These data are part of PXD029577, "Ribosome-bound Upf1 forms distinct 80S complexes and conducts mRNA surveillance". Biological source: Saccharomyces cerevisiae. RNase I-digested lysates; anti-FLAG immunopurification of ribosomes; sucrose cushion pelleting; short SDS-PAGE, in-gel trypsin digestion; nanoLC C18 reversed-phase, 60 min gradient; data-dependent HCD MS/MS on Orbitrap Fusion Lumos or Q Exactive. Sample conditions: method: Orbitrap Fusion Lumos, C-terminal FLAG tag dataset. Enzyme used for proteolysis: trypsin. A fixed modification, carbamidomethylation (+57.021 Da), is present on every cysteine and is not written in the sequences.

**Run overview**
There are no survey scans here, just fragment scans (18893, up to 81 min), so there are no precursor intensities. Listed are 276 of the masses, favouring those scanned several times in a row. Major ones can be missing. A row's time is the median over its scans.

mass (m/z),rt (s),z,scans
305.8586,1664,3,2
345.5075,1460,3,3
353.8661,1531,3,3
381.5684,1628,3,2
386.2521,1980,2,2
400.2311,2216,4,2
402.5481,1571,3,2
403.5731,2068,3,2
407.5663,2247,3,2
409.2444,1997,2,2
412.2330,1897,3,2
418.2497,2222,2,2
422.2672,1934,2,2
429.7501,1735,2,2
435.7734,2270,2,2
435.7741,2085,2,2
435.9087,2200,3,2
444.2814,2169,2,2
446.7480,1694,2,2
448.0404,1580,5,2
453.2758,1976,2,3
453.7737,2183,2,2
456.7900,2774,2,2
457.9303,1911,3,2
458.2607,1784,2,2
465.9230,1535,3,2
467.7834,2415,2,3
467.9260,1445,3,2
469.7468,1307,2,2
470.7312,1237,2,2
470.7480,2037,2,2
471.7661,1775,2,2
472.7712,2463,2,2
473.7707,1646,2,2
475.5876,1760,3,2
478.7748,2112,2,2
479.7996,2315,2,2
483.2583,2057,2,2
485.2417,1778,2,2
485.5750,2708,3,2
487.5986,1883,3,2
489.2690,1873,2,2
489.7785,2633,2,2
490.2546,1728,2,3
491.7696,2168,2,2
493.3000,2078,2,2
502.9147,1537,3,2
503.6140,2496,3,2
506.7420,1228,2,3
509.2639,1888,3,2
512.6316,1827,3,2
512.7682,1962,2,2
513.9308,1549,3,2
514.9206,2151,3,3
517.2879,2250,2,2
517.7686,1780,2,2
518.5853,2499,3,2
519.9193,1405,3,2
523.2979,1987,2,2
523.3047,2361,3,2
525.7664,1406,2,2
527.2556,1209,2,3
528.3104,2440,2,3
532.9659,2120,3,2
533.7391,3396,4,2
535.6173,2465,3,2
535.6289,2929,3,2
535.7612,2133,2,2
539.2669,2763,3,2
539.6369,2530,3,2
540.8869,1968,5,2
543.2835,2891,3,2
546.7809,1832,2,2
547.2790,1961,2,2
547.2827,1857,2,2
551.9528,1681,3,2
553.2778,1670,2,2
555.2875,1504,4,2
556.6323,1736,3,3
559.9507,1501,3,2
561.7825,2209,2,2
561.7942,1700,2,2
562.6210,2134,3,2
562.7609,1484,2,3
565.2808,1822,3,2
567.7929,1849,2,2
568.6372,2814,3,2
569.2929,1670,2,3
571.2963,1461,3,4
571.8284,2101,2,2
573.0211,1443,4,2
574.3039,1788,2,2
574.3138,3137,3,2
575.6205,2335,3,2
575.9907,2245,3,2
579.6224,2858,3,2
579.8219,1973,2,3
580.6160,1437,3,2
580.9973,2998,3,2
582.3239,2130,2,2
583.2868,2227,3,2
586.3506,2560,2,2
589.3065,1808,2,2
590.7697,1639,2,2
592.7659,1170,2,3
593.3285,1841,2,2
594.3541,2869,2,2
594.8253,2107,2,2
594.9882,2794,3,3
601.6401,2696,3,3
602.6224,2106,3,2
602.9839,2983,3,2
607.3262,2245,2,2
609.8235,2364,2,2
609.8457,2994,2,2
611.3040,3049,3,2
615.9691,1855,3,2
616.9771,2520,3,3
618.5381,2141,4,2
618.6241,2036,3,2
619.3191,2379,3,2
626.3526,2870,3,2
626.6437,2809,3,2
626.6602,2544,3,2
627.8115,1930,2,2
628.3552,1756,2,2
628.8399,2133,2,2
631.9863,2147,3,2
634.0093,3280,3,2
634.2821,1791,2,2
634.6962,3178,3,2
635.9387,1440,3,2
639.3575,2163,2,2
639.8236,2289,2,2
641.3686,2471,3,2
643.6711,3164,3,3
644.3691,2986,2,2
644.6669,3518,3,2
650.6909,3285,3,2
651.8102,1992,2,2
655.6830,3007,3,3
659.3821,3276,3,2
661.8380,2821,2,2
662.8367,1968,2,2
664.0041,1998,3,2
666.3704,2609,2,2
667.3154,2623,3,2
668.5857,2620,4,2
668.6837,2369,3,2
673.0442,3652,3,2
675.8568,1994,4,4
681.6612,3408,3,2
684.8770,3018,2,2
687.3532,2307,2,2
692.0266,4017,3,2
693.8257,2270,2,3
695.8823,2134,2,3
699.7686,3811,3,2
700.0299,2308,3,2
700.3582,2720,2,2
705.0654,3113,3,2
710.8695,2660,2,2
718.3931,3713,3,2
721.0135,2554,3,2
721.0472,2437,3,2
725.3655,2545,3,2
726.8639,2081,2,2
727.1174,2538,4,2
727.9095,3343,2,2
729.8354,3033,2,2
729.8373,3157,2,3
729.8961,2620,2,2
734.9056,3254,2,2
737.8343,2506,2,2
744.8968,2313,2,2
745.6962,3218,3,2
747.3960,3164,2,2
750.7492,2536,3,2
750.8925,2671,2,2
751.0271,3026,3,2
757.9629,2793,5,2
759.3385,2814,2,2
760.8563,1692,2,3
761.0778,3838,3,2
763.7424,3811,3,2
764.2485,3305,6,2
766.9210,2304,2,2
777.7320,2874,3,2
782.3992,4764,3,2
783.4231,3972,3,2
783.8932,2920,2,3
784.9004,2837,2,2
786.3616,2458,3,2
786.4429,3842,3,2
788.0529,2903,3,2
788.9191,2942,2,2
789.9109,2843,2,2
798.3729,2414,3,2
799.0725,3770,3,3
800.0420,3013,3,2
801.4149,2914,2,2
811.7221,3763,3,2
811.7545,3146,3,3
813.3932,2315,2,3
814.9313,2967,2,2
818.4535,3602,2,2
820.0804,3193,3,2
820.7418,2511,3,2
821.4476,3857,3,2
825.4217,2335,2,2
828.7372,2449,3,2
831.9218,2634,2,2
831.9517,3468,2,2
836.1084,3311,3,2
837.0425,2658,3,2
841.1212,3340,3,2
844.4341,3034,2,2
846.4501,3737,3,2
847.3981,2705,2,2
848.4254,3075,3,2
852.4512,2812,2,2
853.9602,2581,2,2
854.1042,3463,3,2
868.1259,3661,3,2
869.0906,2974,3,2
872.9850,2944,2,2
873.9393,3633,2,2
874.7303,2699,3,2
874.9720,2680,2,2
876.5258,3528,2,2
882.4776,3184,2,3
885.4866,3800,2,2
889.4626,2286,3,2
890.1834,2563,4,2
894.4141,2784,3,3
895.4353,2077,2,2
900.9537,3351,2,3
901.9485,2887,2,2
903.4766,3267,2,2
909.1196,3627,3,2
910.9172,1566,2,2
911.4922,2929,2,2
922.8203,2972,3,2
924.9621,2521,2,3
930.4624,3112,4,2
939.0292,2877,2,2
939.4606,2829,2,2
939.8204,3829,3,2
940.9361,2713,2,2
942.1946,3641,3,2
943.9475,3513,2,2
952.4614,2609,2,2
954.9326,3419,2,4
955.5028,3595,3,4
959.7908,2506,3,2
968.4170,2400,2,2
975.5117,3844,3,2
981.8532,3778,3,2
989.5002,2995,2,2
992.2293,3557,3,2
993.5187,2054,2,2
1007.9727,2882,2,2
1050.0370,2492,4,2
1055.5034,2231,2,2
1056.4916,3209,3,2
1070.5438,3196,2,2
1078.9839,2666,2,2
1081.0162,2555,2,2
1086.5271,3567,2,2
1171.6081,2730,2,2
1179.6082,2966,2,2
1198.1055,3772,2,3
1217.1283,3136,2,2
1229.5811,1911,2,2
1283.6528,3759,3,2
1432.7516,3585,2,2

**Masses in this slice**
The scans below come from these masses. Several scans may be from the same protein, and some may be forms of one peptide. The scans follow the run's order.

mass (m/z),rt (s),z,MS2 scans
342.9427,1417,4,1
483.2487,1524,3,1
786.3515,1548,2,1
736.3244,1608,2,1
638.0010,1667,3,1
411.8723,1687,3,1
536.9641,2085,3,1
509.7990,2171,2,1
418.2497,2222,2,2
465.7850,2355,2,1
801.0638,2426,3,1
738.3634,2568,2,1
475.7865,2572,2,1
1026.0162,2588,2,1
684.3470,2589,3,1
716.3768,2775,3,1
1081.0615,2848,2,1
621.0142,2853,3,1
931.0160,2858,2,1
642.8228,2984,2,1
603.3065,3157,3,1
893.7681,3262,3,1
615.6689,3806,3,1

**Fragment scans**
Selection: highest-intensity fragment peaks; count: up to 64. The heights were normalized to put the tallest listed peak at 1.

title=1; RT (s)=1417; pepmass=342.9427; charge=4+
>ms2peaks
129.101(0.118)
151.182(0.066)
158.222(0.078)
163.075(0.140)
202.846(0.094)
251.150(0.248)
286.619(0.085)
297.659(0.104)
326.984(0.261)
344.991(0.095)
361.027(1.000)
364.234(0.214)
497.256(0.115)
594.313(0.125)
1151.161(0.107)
First choice: LHIPSNIPQHGR
Chance of being right: 90%
Source protein: Cell morphogenesis protein PAG1 (TAO3, P40468)
Explained peaks: b(2) at 251.150, y(5)²⁺ at 297.659, b(3) at 364.234, y(4) at 497.256, y(5) at 594.313

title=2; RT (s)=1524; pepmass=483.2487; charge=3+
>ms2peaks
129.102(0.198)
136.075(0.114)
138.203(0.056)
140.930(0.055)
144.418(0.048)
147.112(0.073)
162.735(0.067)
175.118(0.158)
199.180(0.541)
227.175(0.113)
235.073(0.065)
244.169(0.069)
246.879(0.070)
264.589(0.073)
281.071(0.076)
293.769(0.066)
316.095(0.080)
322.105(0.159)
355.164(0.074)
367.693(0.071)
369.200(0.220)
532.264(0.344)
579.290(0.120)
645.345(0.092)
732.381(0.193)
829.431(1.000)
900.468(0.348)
First choice: IISSM[Oxidation]APSIYGHR
Chance of being right: 99%
Source protein: DNA replication licensing factor MCM2 (MCM2, P29469)
Explained peaks: immonium Y at 136.075, y(1) at 175.118, a(2) at 199.180, b(2) at 227.175, int SM[Oxidation] at 235.073, int SSM[Oxidation] at 322.105, y(3) at 369.200, y(4) at 532.264, y(5) at 645.345, y(6) at 732.381, y(7) at 829.431, y(8) at 900.468

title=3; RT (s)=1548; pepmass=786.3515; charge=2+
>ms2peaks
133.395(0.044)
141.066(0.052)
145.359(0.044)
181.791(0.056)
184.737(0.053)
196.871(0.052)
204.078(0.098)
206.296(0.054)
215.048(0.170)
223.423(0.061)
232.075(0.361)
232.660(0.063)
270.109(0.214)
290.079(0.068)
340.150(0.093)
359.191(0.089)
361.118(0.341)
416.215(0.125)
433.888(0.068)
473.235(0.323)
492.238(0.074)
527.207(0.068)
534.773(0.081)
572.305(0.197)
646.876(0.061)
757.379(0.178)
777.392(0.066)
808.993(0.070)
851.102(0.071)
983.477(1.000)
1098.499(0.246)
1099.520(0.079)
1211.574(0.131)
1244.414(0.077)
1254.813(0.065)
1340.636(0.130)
First choice: ACELDPEGQVGGPDK
Chance of being right: 99%
Source protein: Assembly chaperone of RPL4 (ACL4, Q03771)
Explained peaks: a(2) at 204.078, b(2) at 232.075, int GPD at 270.109, int CE at 290.079, y(3) at 359.191, b(3) at 361.118, y(4) at 416.215, y(5) at 473.235, y(10)²⁺ at 492.238, y(6) at 572.305, y(8) at 757.379, y(10) at 983.477, y(11) at 1098.499, y(12) at 1211.574, y(13) at 1340.636

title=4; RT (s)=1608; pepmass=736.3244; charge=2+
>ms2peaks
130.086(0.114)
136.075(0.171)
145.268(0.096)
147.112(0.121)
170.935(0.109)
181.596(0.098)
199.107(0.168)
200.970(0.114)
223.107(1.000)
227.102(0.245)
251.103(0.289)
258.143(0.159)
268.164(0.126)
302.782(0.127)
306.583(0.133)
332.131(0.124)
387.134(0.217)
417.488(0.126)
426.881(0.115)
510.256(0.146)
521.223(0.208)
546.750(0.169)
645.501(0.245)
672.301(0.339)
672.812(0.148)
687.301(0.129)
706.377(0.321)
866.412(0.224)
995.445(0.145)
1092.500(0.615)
First choice: SYEPECPVAYEK
Chance of being right: 99%
Source protein: Uncharacterized membrane protein YGL140C (YGL140C, P53120)
Explained peaks: y(1)-NH3 at 130.086, immonium Y at 136.075, y(1) at 147.112, int EP-CO at 199.107, a(2) at 223.107, int EP at 227.102, b(2) at 251.103, y(2)-H2O at 258.143, int PVA at 268.164, int PEC at 387.134, y(4) at 510.256, y(9)²⁺ at 546.750, y(6) at 706.377, y(7) at 866.412, y(8) at 995.445, y(9) at 1092.500

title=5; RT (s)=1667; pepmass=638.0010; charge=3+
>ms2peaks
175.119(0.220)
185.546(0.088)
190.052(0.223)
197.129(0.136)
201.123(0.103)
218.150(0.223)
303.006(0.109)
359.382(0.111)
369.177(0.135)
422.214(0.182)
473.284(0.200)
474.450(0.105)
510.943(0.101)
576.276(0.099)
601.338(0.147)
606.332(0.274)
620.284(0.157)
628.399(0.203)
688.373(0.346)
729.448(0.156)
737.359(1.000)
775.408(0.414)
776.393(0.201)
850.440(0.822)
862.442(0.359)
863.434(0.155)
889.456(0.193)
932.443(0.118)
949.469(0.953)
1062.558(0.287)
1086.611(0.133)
First choice: NAVHSEVIISSSSQNALR
Chance of being right: 99%
Source protein: Cell morphogenesis protein PAG1 (TAO3, P40468)
Explained peaks: y(1) at 175.119, int IS at 201.123, b(7)²⁺ at 369.177, b(4) at 422.214, y(4) at 473.284, y(5) at 601.338, b(6)-H2O at 620.284, y(6) at 688.373, b(7) at 737.359, y(7) at 775.408, b(8) at 850.440, y(8) at 862.442, y(9)-NH3 at 932.443, y(9) at 949.469, y(10) at 1062.558

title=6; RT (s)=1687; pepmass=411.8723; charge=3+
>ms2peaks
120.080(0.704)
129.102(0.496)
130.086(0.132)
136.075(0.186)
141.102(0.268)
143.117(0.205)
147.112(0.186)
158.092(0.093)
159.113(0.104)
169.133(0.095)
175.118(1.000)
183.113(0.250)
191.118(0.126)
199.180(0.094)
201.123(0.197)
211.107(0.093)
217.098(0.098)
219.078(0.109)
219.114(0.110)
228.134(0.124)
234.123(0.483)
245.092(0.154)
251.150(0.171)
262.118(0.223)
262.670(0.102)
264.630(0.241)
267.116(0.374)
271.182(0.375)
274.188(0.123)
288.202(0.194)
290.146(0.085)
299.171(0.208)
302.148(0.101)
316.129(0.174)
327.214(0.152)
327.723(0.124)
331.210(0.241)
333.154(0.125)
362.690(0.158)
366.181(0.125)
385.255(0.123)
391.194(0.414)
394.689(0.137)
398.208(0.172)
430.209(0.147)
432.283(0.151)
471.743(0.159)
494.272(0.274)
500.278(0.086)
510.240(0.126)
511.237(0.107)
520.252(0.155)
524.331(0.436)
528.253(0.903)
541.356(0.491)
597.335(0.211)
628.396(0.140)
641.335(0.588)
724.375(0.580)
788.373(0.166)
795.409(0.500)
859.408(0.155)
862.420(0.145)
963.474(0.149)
First choice: INFAM[Oxidation]IHTDR
Chance of being right: 99%
Source protein: Ribose-phosphate pyrophosphokinase 1 (PRS1, P32895)
Explained peaks: immonium F at 120.080, y(1)-NH3 at 158.092, y(1) at 175.118, b(2)-NH3 at 211.107, b(2) at 228.134, y(4)²⁺ at 264.630, y(2) at 290.146, int NFA at 333.154, y(6)-CH4SO²⁺ at 362.690, y(3) at 391.194, y(6)²⁺ at 394.689, y(7)-CH4SO²⁺ at 398.208, y(7)²⁺ at 430.209, y(4)-H2O at 510.240, y(4) at 528.253, y(5) at 641.335, y(6)-CH4SO at 724.375, y(6) at 788.373, y(7)-CH4SO at 795.409, y(7) at 859.408

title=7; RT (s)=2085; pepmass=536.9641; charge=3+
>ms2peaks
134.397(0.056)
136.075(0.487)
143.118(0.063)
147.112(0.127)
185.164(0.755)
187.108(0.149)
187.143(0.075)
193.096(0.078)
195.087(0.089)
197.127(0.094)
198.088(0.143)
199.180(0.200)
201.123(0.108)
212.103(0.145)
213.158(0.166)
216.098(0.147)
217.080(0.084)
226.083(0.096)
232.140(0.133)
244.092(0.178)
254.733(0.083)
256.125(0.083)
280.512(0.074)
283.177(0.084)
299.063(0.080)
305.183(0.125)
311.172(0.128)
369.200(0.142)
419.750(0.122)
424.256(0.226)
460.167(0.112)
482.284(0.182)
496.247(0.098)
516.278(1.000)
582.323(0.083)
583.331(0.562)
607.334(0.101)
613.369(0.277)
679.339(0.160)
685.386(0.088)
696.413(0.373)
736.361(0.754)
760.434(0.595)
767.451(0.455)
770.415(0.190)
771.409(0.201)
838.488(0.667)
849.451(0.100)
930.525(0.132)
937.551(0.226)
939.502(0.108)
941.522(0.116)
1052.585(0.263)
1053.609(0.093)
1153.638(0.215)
First choice: LVNETDVAAITLHGR
Chance of being right: 99%
Source protein: tRNA-dihydrouridine(47) synthase [NAD(P)(+)] (DUS3, Q06053)
Explained peaks: a(2) at 185.164, b(2) at 213.158, y(2) at 232.140, y(3) at 369.200, y(8)²⁺ at 419.750, int NETD at 460.167, y(4) at 482.284, y(5) at 583.331, y(6) at 696.413, y(7) at 767.451, y(8) at 838.488, y(9) at 937.551, y(10) at 1052.585, y(11) at 1153.638

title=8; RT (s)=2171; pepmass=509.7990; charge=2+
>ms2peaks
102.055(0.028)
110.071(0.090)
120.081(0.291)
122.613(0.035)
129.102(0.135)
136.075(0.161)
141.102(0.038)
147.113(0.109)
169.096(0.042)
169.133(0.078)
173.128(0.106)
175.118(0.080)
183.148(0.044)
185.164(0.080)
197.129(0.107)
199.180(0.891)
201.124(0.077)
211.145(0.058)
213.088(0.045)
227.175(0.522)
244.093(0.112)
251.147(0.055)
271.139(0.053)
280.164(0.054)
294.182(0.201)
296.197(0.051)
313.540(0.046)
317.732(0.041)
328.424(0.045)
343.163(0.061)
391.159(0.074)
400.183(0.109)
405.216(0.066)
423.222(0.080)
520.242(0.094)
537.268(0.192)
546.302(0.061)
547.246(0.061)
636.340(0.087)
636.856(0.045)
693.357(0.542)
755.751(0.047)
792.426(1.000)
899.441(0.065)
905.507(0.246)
First choice: ILVGVNEFK
Chance of being right: 99%
Source protein: Uncharacterized membrane protein YGL140C (YGL140C, P53120)
Explained peaks: immonium E at 102.055, immonium F at 120.081, y(1)-H2O at 129.102, y(1) at 147.113, a(2) at 199.180, b(2) at 227.175, int NE at 244.093, int GVN at 271.139, y(2) at 294.182, int VNE at 343.163, int NEF at 391.159, int GVNE at 400.183, y(3)-H2O at 405.216, y(3) at 423.222, y(4)-NH3 at 520.242, y(4) at 537.268, y(5) at 636.340, y(6) at 693.357, y(7) at 792.426, y(8) at 905.507

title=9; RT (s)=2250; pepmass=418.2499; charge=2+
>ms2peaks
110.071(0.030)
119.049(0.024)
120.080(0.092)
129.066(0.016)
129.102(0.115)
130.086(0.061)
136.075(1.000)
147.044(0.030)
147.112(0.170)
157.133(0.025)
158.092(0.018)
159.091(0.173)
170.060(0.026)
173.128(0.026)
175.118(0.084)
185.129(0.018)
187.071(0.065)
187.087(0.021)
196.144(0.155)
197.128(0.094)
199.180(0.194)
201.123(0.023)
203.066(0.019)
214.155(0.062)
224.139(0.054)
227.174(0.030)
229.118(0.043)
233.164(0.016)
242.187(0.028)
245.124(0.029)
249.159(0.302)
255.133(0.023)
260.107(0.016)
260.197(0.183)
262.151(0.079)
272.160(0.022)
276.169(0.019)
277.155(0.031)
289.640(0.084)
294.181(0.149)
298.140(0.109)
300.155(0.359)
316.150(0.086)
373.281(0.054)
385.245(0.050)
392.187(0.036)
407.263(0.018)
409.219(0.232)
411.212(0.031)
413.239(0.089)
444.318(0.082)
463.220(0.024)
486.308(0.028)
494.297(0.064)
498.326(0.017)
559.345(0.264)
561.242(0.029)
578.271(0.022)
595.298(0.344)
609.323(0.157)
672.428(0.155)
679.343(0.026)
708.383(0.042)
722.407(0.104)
First choice: YLDALLK
Chance of being right: 99%
Source protein: YAP1-binding protein 2 (YBP2, P53169)
Explained peaks: y(1)-H2O at 129.102, y(1)-NH3 at 130.086, immonium Y at 136.075, y(1) at 147.112, y(2)-H2O at 242.187, a(2) at 249.159, y(2) at 260.197, b(2) at 277.155, int LDA at 300.155, y(3) at 373.281, int LDAL at 413.239, y(4) at 444.318, b(4) at 463.220, y(5) at 559.345, y(6) at 672.428

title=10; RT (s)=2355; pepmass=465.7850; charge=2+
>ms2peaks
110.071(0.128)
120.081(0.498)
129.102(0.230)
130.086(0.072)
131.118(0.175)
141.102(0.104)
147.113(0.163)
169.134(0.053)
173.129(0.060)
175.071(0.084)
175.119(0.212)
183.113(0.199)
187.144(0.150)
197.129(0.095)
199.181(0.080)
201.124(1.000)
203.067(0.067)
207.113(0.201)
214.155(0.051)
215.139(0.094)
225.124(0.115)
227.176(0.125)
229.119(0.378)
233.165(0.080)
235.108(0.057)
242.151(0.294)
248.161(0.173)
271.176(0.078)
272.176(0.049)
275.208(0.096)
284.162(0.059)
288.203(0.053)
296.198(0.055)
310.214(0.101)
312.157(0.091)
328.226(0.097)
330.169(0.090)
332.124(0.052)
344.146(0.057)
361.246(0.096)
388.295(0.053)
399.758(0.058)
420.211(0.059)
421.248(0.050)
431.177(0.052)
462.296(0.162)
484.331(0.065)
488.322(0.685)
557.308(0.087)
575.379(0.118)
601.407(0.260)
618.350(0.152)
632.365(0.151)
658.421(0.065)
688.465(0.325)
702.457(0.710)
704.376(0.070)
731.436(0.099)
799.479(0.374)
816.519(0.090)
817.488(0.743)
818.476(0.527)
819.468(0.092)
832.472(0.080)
First choice: IDTISLLR
Chance of being right: 99%
Source protein: Uncharacterized membrane protein YGL140C (YGL140C, P53120)
Explained peaks: y(1) at 175.119, int TI-CO at 187.144, int TI-H2O at 197.129, int LL-CO at 199.181, a(2) at 201.124, int TI at 215.139, int LL at 227.176, b(2) at 229.119, y(2)-NH3 at 271.176, y(2) at 288.203, b(3)-H2O at 312.157, b(3) at 330.169, y(4) at 488.322, y(5) at 601.407, y(6) at 702.457, y(7)-H2O at 799.479, y(7) at 817.488
Probably co-isolated: IQLLTLTK [z=2] - y(1) at 147.113, b(2) at 242.151, y(2) at 248.161, y(3) at 361.246, y(4) at 462.296, y(5) at 575.379, y(6) at 688.465, y(7) at 816.519

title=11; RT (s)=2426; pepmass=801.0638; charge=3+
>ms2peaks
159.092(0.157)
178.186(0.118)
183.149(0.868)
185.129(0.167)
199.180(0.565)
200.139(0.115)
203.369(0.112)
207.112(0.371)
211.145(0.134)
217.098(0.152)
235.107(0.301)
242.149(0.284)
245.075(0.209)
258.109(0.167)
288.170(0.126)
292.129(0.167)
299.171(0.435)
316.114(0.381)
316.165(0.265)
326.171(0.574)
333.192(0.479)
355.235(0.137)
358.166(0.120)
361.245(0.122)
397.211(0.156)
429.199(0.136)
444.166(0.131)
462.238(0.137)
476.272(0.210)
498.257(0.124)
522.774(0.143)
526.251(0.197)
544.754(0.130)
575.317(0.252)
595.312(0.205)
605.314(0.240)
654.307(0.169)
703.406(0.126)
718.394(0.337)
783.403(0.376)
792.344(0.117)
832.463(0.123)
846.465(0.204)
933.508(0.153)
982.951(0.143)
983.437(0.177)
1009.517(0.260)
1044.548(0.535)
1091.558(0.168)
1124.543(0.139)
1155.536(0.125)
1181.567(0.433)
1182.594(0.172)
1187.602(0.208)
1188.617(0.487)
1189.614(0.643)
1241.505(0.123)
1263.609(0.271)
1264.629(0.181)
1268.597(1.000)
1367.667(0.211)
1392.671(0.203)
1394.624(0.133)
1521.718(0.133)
First choice: LLPIDAEQEESNETEKLEWK
Chance of being right: 99%
Source protein: Cell morphogenesis protein PAG1 (TAO3, P40468)
Explained peaks: immonium W at 159.092, a(2) at 199.180, int DAE at 316.114, y(2)-NH3 at 316.165, int PID at 326.171, y(2) at 333.192, int PIDA at 397.211, int IDAE at 429.199, y(3) at 462.238, y(8)-H2O²⁺ at 522.774, int PIDAE at 526.251, y(4) at 575.317, y(5) at 703.406, y(6) at 832.463, y(7) at 933.508, y(16)²⁺ at 982.951, b(9) at 1009.517, y(8)-H2O at 1044.548, y(10) at 1263.609, y(11) at 1392.671, y(12) at 1521.718

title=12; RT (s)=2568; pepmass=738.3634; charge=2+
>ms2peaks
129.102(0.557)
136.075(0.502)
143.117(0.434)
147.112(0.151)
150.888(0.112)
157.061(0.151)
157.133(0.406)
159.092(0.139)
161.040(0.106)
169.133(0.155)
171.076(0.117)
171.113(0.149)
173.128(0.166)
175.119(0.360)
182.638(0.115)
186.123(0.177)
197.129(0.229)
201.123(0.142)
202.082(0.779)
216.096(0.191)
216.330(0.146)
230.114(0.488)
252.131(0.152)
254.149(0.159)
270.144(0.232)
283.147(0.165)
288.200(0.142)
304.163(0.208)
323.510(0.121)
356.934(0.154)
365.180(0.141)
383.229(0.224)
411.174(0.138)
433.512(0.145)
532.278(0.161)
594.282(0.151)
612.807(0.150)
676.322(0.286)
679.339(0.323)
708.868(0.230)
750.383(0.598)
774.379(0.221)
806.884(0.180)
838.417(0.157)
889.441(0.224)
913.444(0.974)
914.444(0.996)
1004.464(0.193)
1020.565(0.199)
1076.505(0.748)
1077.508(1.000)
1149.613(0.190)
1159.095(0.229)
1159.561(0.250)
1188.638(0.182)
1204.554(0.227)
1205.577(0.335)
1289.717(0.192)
First choice: GITQYYAFVEER
Chance of being right: 99%
Source protein: ATP-dependent RNA helicase DHH1 (DHH1, P39517)
Explained peaks: immonium Y at 136.075, a(2) at 143.117, b(2) at 171.113, y(1) at 175.119, b(3)-H2O at 254.149, y(2) at 304.163, y(4) at 532.278, y(9)-NH3²⁺ at 594.282, y(5) at 679.339, y(6) at 750.383, y(7) at 913.444, y(7) iso1 at 914.444, y(8) at 1076.505, y(8) iso1 at 1077.508, y(9) at 1204.554

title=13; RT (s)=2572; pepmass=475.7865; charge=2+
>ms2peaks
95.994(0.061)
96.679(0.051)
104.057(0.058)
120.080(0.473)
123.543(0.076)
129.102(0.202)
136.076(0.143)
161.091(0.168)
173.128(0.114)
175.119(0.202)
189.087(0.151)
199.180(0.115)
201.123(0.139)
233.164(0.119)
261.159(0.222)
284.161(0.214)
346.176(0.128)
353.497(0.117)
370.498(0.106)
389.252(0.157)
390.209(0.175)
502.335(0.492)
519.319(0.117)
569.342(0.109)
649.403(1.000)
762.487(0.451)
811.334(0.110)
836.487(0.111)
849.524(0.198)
First choice: TSIFLLTR
Chance of being right: 99%
Source protein: Vacuolar membrane protein PEP3 (PEP3, P27801)
Explained peaks: immonium F at 120.080, a(2) at 161.091, int SI-CO at 173.128, y(1) at 175.119, b(2) at 189.087, int SI at 201.123, int IF-CO at 233.164, int IF at 261.159, b(3)-H2O at 284.161, y(3) at 389.252, y(4) at 502.335, y(5) at 649.403, y(6) at 762.487, y(7) at 849.524

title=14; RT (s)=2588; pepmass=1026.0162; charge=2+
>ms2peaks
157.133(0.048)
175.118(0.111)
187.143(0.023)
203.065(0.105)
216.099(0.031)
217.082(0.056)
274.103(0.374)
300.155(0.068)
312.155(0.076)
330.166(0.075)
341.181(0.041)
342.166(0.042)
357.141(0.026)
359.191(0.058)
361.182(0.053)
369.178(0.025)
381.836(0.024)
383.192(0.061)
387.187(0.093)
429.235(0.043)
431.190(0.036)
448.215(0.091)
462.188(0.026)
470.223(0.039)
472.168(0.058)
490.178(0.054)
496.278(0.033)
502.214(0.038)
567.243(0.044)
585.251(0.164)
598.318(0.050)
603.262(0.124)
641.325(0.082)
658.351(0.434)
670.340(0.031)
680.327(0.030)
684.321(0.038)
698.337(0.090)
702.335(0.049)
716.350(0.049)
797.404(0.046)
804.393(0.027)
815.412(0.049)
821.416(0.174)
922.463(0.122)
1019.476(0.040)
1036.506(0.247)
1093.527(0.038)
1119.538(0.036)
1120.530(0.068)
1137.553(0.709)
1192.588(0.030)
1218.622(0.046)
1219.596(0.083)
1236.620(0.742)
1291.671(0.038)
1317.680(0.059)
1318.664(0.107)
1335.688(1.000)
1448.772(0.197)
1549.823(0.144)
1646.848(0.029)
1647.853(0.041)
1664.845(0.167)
First choice: SDAIDTIVVTNTYPISGER
Chance of being right: 99%
Source protein: Ribose-phosphate pyrophosphokinase 1 (PRS1, P32895)
Explained peaks: y(1) at 175.118, b(2) at 203.065, int TN at 216.099, int DT at 217.082, b(3) at 274.103, int DAI at 300.155, int IDT-H2O at 312.155, int IDT at 330.166, a(4) at 359.191, y(3) at 361.182, b(4)-H2O at 369.178, b(4) at 387.187, int DTIV at 429.235, y(4)-NH3 at 431.190, y(4) at 448.215, b(5) at 502.214, b(6)-H2O at 585.251, b(6) at 603.262, y(6)-NH3 at 641.325, y(6) at 658.351, b(7)-H2O at 698.337, b(7) at 716.350, b(8)-H2O at 797.404, y(7)-NH3 at 804.393, b(8) at 815.412, y(7) at 821.416, y(8) at 922.463, y(9)-NH3 at 1019.476, y(9) at 1036.506, y(10)-H2O at 1119.538, y(10)-NH3 at 1120.530, y(10) at 1137.553, y(11)-NH3 at 1219.596, y(11) at 1236.620, y(12)-H2O at 1317.680, y(12)-NH3 at 1318.664, y(12) at 1335.688, y(13) at 1448.772, y(14) at 1549.823, y(15)-H2O at 1646.848, y(15)-H2O iso1 at 1647.853, y(15) at 1664.845

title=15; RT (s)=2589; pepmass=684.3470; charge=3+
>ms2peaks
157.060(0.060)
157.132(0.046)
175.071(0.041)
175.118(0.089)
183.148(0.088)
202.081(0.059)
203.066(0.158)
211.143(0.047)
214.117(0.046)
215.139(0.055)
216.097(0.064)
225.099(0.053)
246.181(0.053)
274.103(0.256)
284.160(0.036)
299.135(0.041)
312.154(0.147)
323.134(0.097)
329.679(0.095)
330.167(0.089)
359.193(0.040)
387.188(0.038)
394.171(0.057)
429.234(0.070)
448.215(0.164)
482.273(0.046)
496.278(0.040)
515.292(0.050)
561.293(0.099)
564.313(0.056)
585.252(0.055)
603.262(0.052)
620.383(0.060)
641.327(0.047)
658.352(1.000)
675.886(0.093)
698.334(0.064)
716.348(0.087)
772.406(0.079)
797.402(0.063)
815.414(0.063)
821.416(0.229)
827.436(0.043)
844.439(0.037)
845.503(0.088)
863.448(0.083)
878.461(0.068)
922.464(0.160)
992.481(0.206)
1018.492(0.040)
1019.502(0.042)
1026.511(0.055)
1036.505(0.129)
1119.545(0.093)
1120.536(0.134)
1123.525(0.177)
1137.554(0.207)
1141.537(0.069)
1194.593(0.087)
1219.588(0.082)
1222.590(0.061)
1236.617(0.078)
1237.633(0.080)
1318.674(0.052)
The same neutral mass as scan 14, at another charge and at about the same time. Shared peaks include scan 14's y(1), y(4), y(6), y(7), y(8), y(9), y(10) and y(11).
First choice: SDAIDTIVVTNTYPISGER
Chance of being right: 99%
Source protein: Ribose-phosphate pyrophosphokinase 1 (PRS1, P32895)
Explained peaks: a(2) at 175.071, y(1) at 175.118, int PI-CO at 183.148, b(2) at 203.066, int PI at 211.143, int TI at 215.139, y(4)-NH3²⁺ at 216.097, b(3) at 274.103, int IDT-H2O at 312.154, y(6)²⁺ at 329.679, int IDT at 330.167, a(4) at 359.193, b(4) at 387.188, int DTIV at 429.234, y(4) at 448.215, y(5) at 561.293, b(6)-H2O at 585.252, b(6) at 603.262, y(6)-NH3 at 641.327, y(6) at 658.352, b(7)-H2O at 698.334, b(7) at 716.348, b(8)-H2O at 797.402, b(8) at 815.414, y(7) at 821.416, y(8) at 922.464, y(9)-H2O at 1018.492, y(9)-H2O iso1 at 1019.502, y(9) at 1036.505, y(10)-H2O at 1119.545, y(10)-NH3 at 1120.536, y(10) at 1137.554, y(11)-NH3 at 1219.588, y(11) at 1236.617, y(12)-NH3 at 1318.674
Probably co-isolated: RPLDYFAEMVK [z=2] - y(2) at 246.181, b(4) at 482.273, b(8) at 992.481, b(9) at 1123.525, b(10) at 1222.590

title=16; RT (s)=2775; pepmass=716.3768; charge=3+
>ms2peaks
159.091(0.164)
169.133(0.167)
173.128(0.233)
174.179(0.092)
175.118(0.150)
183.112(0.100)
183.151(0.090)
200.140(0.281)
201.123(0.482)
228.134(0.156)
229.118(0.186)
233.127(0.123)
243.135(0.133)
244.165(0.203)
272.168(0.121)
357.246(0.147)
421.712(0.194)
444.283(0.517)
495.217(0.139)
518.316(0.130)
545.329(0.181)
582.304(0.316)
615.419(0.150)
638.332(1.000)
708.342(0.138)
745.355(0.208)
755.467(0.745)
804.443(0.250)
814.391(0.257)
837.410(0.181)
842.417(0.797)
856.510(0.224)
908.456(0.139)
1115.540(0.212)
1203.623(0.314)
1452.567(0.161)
First choice: ISLEDANALSNYTPITPSIK
Chance of being right: 90%
Source protein: Transcription initiation factor TFIID subunit 2 (TAF2, P23255)
Explained peaks: a(2) at 173.128, b(2)-H2O at 183.112, b(2) at 201.123, y(4) at 444.283, y(5) at 545.329, y(7) at 755.467, b(8) at 814.391, y(8) at 856.510, y(17)-H2O²⁺ at 908.456, y(11)-NH3 at 1203.623

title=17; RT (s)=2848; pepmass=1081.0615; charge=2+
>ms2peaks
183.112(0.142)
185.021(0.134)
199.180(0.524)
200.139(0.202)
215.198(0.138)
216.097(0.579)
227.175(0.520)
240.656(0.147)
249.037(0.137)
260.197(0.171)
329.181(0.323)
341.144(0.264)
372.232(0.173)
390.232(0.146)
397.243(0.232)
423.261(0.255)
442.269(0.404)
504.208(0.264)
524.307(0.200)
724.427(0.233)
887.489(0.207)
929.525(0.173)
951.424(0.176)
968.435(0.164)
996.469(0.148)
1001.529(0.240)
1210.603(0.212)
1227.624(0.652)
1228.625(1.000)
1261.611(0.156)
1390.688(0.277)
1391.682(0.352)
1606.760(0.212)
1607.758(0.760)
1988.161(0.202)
First choice: LITNISEYPENYSLTYLK
Chance of being right: 99%
Source protein: Vacuolar membrane protein PEP3 (PEP3, P27801)
Explained peaks: a(2) at 199.180, int TN at 216.097, b(2) at 227.175, y(2) at 260.197, int ITN at 329.181, int PEN at 341.144, y(3) at 423.261, b(4) at 442.269, int YPEN at 504.208, y(4) at 524.307, y(6) at 724.427, y(7) at 887.489, y(8) at 1001.529, y(10)-NH3 at 1210.603, y(10) at 1227.624, y(11) at 1390.688, y(11) iso1 at 1391.682, y(13) at 1606.760

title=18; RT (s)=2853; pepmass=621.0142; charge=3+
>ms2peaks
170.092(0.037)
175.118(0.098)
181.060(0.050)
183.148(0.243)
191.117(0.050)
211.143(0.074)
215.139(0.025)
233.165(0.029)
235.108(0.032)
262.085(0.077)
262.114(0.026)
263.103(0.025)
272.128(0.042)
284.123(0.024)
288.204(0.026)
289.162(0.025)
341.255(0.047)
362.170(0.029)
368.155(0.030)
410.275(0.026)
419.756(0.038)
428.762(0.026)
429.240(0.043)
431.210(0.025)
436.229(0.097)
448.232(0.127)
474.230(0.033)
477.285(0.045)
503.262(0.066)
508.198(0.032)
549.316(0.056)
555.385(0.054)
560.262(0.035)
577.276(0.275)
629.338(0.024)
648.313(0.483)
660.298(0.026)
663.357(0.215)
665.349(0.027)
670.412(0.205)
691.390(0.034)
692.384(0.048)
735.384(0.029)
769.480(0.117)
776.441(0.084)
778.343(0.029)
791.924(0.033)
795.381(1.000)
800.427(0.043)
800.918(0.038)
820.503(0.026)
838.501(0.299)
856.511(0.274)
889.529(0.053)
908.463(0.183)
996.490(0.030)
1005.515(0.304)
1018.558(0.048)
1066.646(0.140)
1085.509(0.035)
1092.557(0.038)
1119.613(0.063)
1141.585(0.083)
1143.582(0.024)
First choice: KLVTIDVSPIFAECIR
Chance of being right: 99%
Source protein: Ribose-phosphate pyrophosphokinase 1 (PRS1, P32895)
Explained peaks: y(1) at 175.118, int PI-CO at 183.148, int PI at 211.143, int TI at 215.139, y(2) at 288.204, b(3) at 341.255, b(8)-H2O²⁺ at 419.756, b(8)²⁺ at 428.762, y(3)-NH3 at 431.210, y(3) at 448.232, b(9)²⁺ at 477.285, y(8)²⁺ at 503.262, b(5) at 555.385, y(4) at 577.276, y(5) at 648.313, b(6) at 670.412, b(7) at 769.480, y(6) at 795.381, b(8)-H2O at 838.501, b(8) at 856.511, y(7) at 908.463, y(8) at 1005.515, b(10) at 1066.646, y(9) at 1092.557

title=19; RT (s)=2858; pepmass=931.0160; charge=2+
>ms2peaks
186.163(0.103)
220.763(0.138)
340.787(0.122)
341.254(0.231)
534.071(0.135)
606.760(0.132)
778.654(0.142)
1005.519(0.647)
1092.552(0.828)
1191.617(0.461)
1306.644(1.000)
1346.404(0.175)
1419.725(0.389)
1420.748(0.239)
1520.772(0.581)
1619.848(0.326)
The same neutral mass as scan 18, at another charge and at about the same time. Recurring here: scan 18's b(3), y(8) and y(9).
First choice: KLVTIDVSPIFAECIR
Chance of being right: 90%
Source protein: Ribose-phosphate pyrophosphokinase 1 (PRS1, P32895)
Explained peaks: b(3) at 341.254, y(8) at 1005.519, y(9) at 1092.552, y(10) at 1191.617, y(11) at 1306.644, y(12) at 1419.725, y(13) at 1520.772, y(14) at 1619.848

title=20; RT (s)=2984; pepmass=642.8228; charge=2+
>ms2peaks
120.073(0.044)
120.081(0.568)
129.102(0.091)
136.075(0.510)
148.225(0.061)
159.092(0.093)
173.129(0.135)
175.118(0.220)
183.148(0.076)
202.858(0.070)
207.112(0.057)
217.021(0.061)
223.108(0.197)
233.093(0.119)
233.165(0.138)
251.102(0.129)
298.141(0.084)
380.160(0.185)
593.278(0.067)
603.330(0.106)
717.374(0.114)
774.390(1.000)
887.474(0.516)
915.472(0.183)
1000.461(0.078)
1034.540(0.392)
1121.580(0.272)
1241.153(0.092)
First choice: YSFLGNIWER
Chance of being right: 99%
Source protein: Cell morphogenesis protein PAG1 (TAO3, P40468)
Explained peaks: immonium F at 120.081, immonium Y at 136.075, immonium W at 159.092, y(1) at 175.118, a(2) at 223.108, b(2)-H2O at 233.093, b(2) at 251.102, b(3)-H2O at 380.160, y(4) at 603.330, y(5) at 717.374, y(6) at 774.390, y(7) at 887.474, y(8) at 1034.540, y(9) at 1121.580

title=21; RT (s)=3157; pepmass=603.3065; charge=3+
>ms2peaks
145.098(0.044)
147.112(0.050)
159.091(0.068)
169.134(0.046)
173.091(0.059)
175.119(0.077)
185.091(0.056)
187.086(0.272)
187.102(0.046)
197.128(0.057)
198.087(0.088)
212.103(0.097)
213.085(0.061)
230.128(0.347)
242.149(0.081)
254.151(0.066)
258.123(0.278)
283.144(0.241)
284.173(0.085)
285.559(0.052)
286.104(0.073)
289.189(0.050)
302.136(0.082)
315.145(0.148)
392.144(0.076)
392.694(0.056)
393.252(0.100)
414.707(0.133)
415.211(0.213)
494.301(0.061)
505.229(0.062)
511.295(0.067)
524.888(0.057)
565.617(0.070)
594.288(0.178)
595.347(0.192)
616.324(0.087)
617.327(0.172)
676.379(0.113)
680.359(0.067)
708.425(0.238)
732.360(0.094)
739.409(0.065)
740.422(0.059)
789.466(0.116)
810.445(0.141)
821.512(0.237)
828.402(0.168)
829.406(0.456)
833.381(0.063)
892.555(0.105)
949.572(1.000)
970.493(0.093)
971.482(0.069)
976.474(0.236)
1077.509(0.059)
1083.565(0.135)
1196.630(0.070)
First choice: FYTAELLCALDNLHK
Chance of being right: 90%
Source protein: Serine/threonine-protein kinase YPK1 (YPK1, P12688)
Explained peaks: y(1) at 147.112, a(2) at 283.144, y(2) at 284.173, y(4) at 511.295, y(6) at 739.409, y(7) at 810.445, y(8) at 970.493, y(9) at 1083.565, y(10) at 1196.630
Probably co-isolated: AWGALITTFVK [z=2] - b(2) at 258.123, b(3) at 315.145, y(3) at 393.252, y(5) at 595.347, y(6) at 708.425, y(7) at 821.512, y(8) at 892.555, y(9) at 949.572

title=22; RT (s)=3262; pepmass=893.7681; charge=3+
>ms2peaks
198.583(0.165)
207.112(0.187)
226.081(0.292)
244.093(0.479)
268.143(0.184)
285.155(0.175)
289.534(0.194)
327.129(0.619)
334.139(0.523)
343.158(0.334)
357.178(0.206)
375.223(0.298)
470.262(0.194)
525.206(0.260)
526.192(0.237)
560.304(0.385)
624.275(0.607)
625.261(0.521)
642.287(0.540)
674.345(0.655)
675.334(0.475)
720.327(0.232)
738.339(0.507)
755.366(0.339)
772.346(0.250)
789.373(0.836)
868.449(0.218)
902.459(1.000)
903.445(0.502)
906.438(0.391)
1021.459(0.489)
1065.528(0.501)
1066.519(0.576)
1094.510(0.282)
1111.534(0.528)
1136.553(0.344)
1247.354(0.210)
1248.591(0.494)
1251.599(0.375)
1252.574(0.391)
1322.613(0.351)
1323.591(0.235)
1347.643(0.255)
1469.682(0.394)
First choice: ENANNVILNEVFADAYLDNGQVEK
Chance of being right: 99%
Source protein: Assembly chaperone of RPL4 (ACL4, Q03771)
Explained peaks: b(2)-H2O at 226.081, b(2) at 244.093, int GQV at 285.155, int FAD at 334.139, int NEV at 343.158, int LNE at 357.178, y(3) at 375.223, int ILNE at 470.262, b(5)-H2O at 525.206, b(5)-NH3 at 526.192, y(5) at 560.304, b(6)-H2O at 624.275, b(6)-NH3 at 625.261, b(6) at 642.287, y(6) at 674.345, b(7)-NH3 at 738.339, b(7) at 755.366, y(7)-NH3 at 772.346, y(7) at 789.373, b(8) at 868.449, y(8) at 902.459, y(16)²⁺ at 906.438, y(9) at 1065.528, b(10)-NH3 at 1094.510, b(10) at 1111.534, y(10) at 1136.553, y(11) at 1251.599, y(12) at 1322.613, y(13) at 1469.682

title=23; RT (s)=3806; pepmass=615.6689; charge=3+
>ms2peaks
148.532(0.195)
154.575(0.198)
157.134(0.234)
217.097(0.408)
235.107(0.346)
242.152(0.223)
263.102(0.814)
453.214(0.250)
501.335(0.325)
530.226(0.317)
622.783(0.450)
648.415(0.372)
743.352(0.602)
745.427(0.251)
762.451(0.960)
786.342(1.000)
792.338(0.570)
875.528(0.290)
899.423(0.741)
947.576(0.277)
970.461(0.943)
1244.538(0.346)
First choice: DLSHFGEIALNFLQIK
Chance of being right: 90%
Source protein: Vacuolar membrane protein PEP3 (PEP3, P27801)
Explained peaks: int LQ at 242.152, b(4) at 453.214, y(4) at 501.335, y(5) at 648.415, y(6)-NH3 at 745.427, y(6) at 762.451, b(7) at 786.342, y(7) at 875.528, b(8) at 899.423, b(9) at 970.461

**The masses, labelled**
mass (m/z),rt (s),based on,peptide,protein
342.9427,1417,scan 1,LHIPSNIPQHGR,TAO3
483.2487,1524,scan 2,IISSM[Oxidation]APSIYGHR,MCM2
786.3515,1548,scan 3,ACELDPEGQVGGPDK,ACL4
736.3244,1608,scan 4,SYEPECPVAYEK,YGL140C
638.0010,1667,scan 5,NAVHSEVIISSSSQNALR,TAO3
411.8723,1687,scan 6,INFAM[Oxidation]IHTDR,PRS1
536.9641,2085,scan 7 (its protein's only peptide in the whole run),LVNETDVAAITLHGR,DUS3 (rests on one peptide)
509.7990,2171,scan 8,ILVGVNEFK,YGL140C
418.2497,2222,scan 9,YLDALLK,YBP2
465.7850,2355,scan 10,IDTISLLR,YGL140C
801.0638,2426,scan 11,LLPIDAEQEESNETEKLEWK,TAO3
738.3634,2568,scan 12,GITQYYAFVEER,DHH1
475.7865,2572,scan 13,TSIFLLTR,PEP3
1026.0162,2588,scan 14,SDAIDTIVVTNTYPISGER,PRS1
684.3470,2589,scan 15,SDAIDTIVVTNTYPISGER,PRS1
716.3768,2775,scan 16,ISLEDANALSNYTPITPSIK,TAF2
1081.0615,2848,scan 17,LITNISEYPENYSLTYLK,PEP3
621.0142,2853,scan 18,KLVTIDVSPIFAECIR,PRS1
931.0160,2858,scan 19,KLVTIDVSPIFAECIR,PRS1
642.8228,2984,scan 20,YSFLGNIWER,TAO3
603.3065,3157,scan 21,FYTAELLCALDNLHK,YPK1
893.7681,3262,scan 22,ENANNVILNEVFADAYLDNGQVEK,ACL4
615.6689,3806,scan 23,DLSHFGEIALNFLQIK,PEP3

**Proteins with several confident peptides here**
- Scans 1, 5, 11 and 20: 4 peptides of Cell morphogenesis protein PAG1 (TAO3, P40468). These scans cover residues 815-832, 909-928, 1130-1141 and 1687-1696 of its 2376 residues.
- Scans 3 and 22: 2 peptides of Assembly chaperone of RPL4 (ACL4, Q03771). These scans cover residues 37-60 and 68-82 of its 387 residues.
- Scans 4, 8 and 10: 3 peptides of Uncharacterized membrane protein YGL140C (YGL140C, P53120). These scans cover residues 884-891, 1044-1052 and 1122-1133 of its 1219 residues.
- Scans 6, 14, 15, 18 and 19: 3 peptides of Ribose-phosphate pyrophosphokinase 1 (PRS1, P32895). These scans cover residues 187-196, 370-388 and 394-409 of its 427 residues.
- Scans 13, 17 and 23: 3 peptides of Vacuolar membrane protein PEP3 (PEP3, P27801). These scans cover residues 396-411, 597-614 and 678-685 of its 918 residues.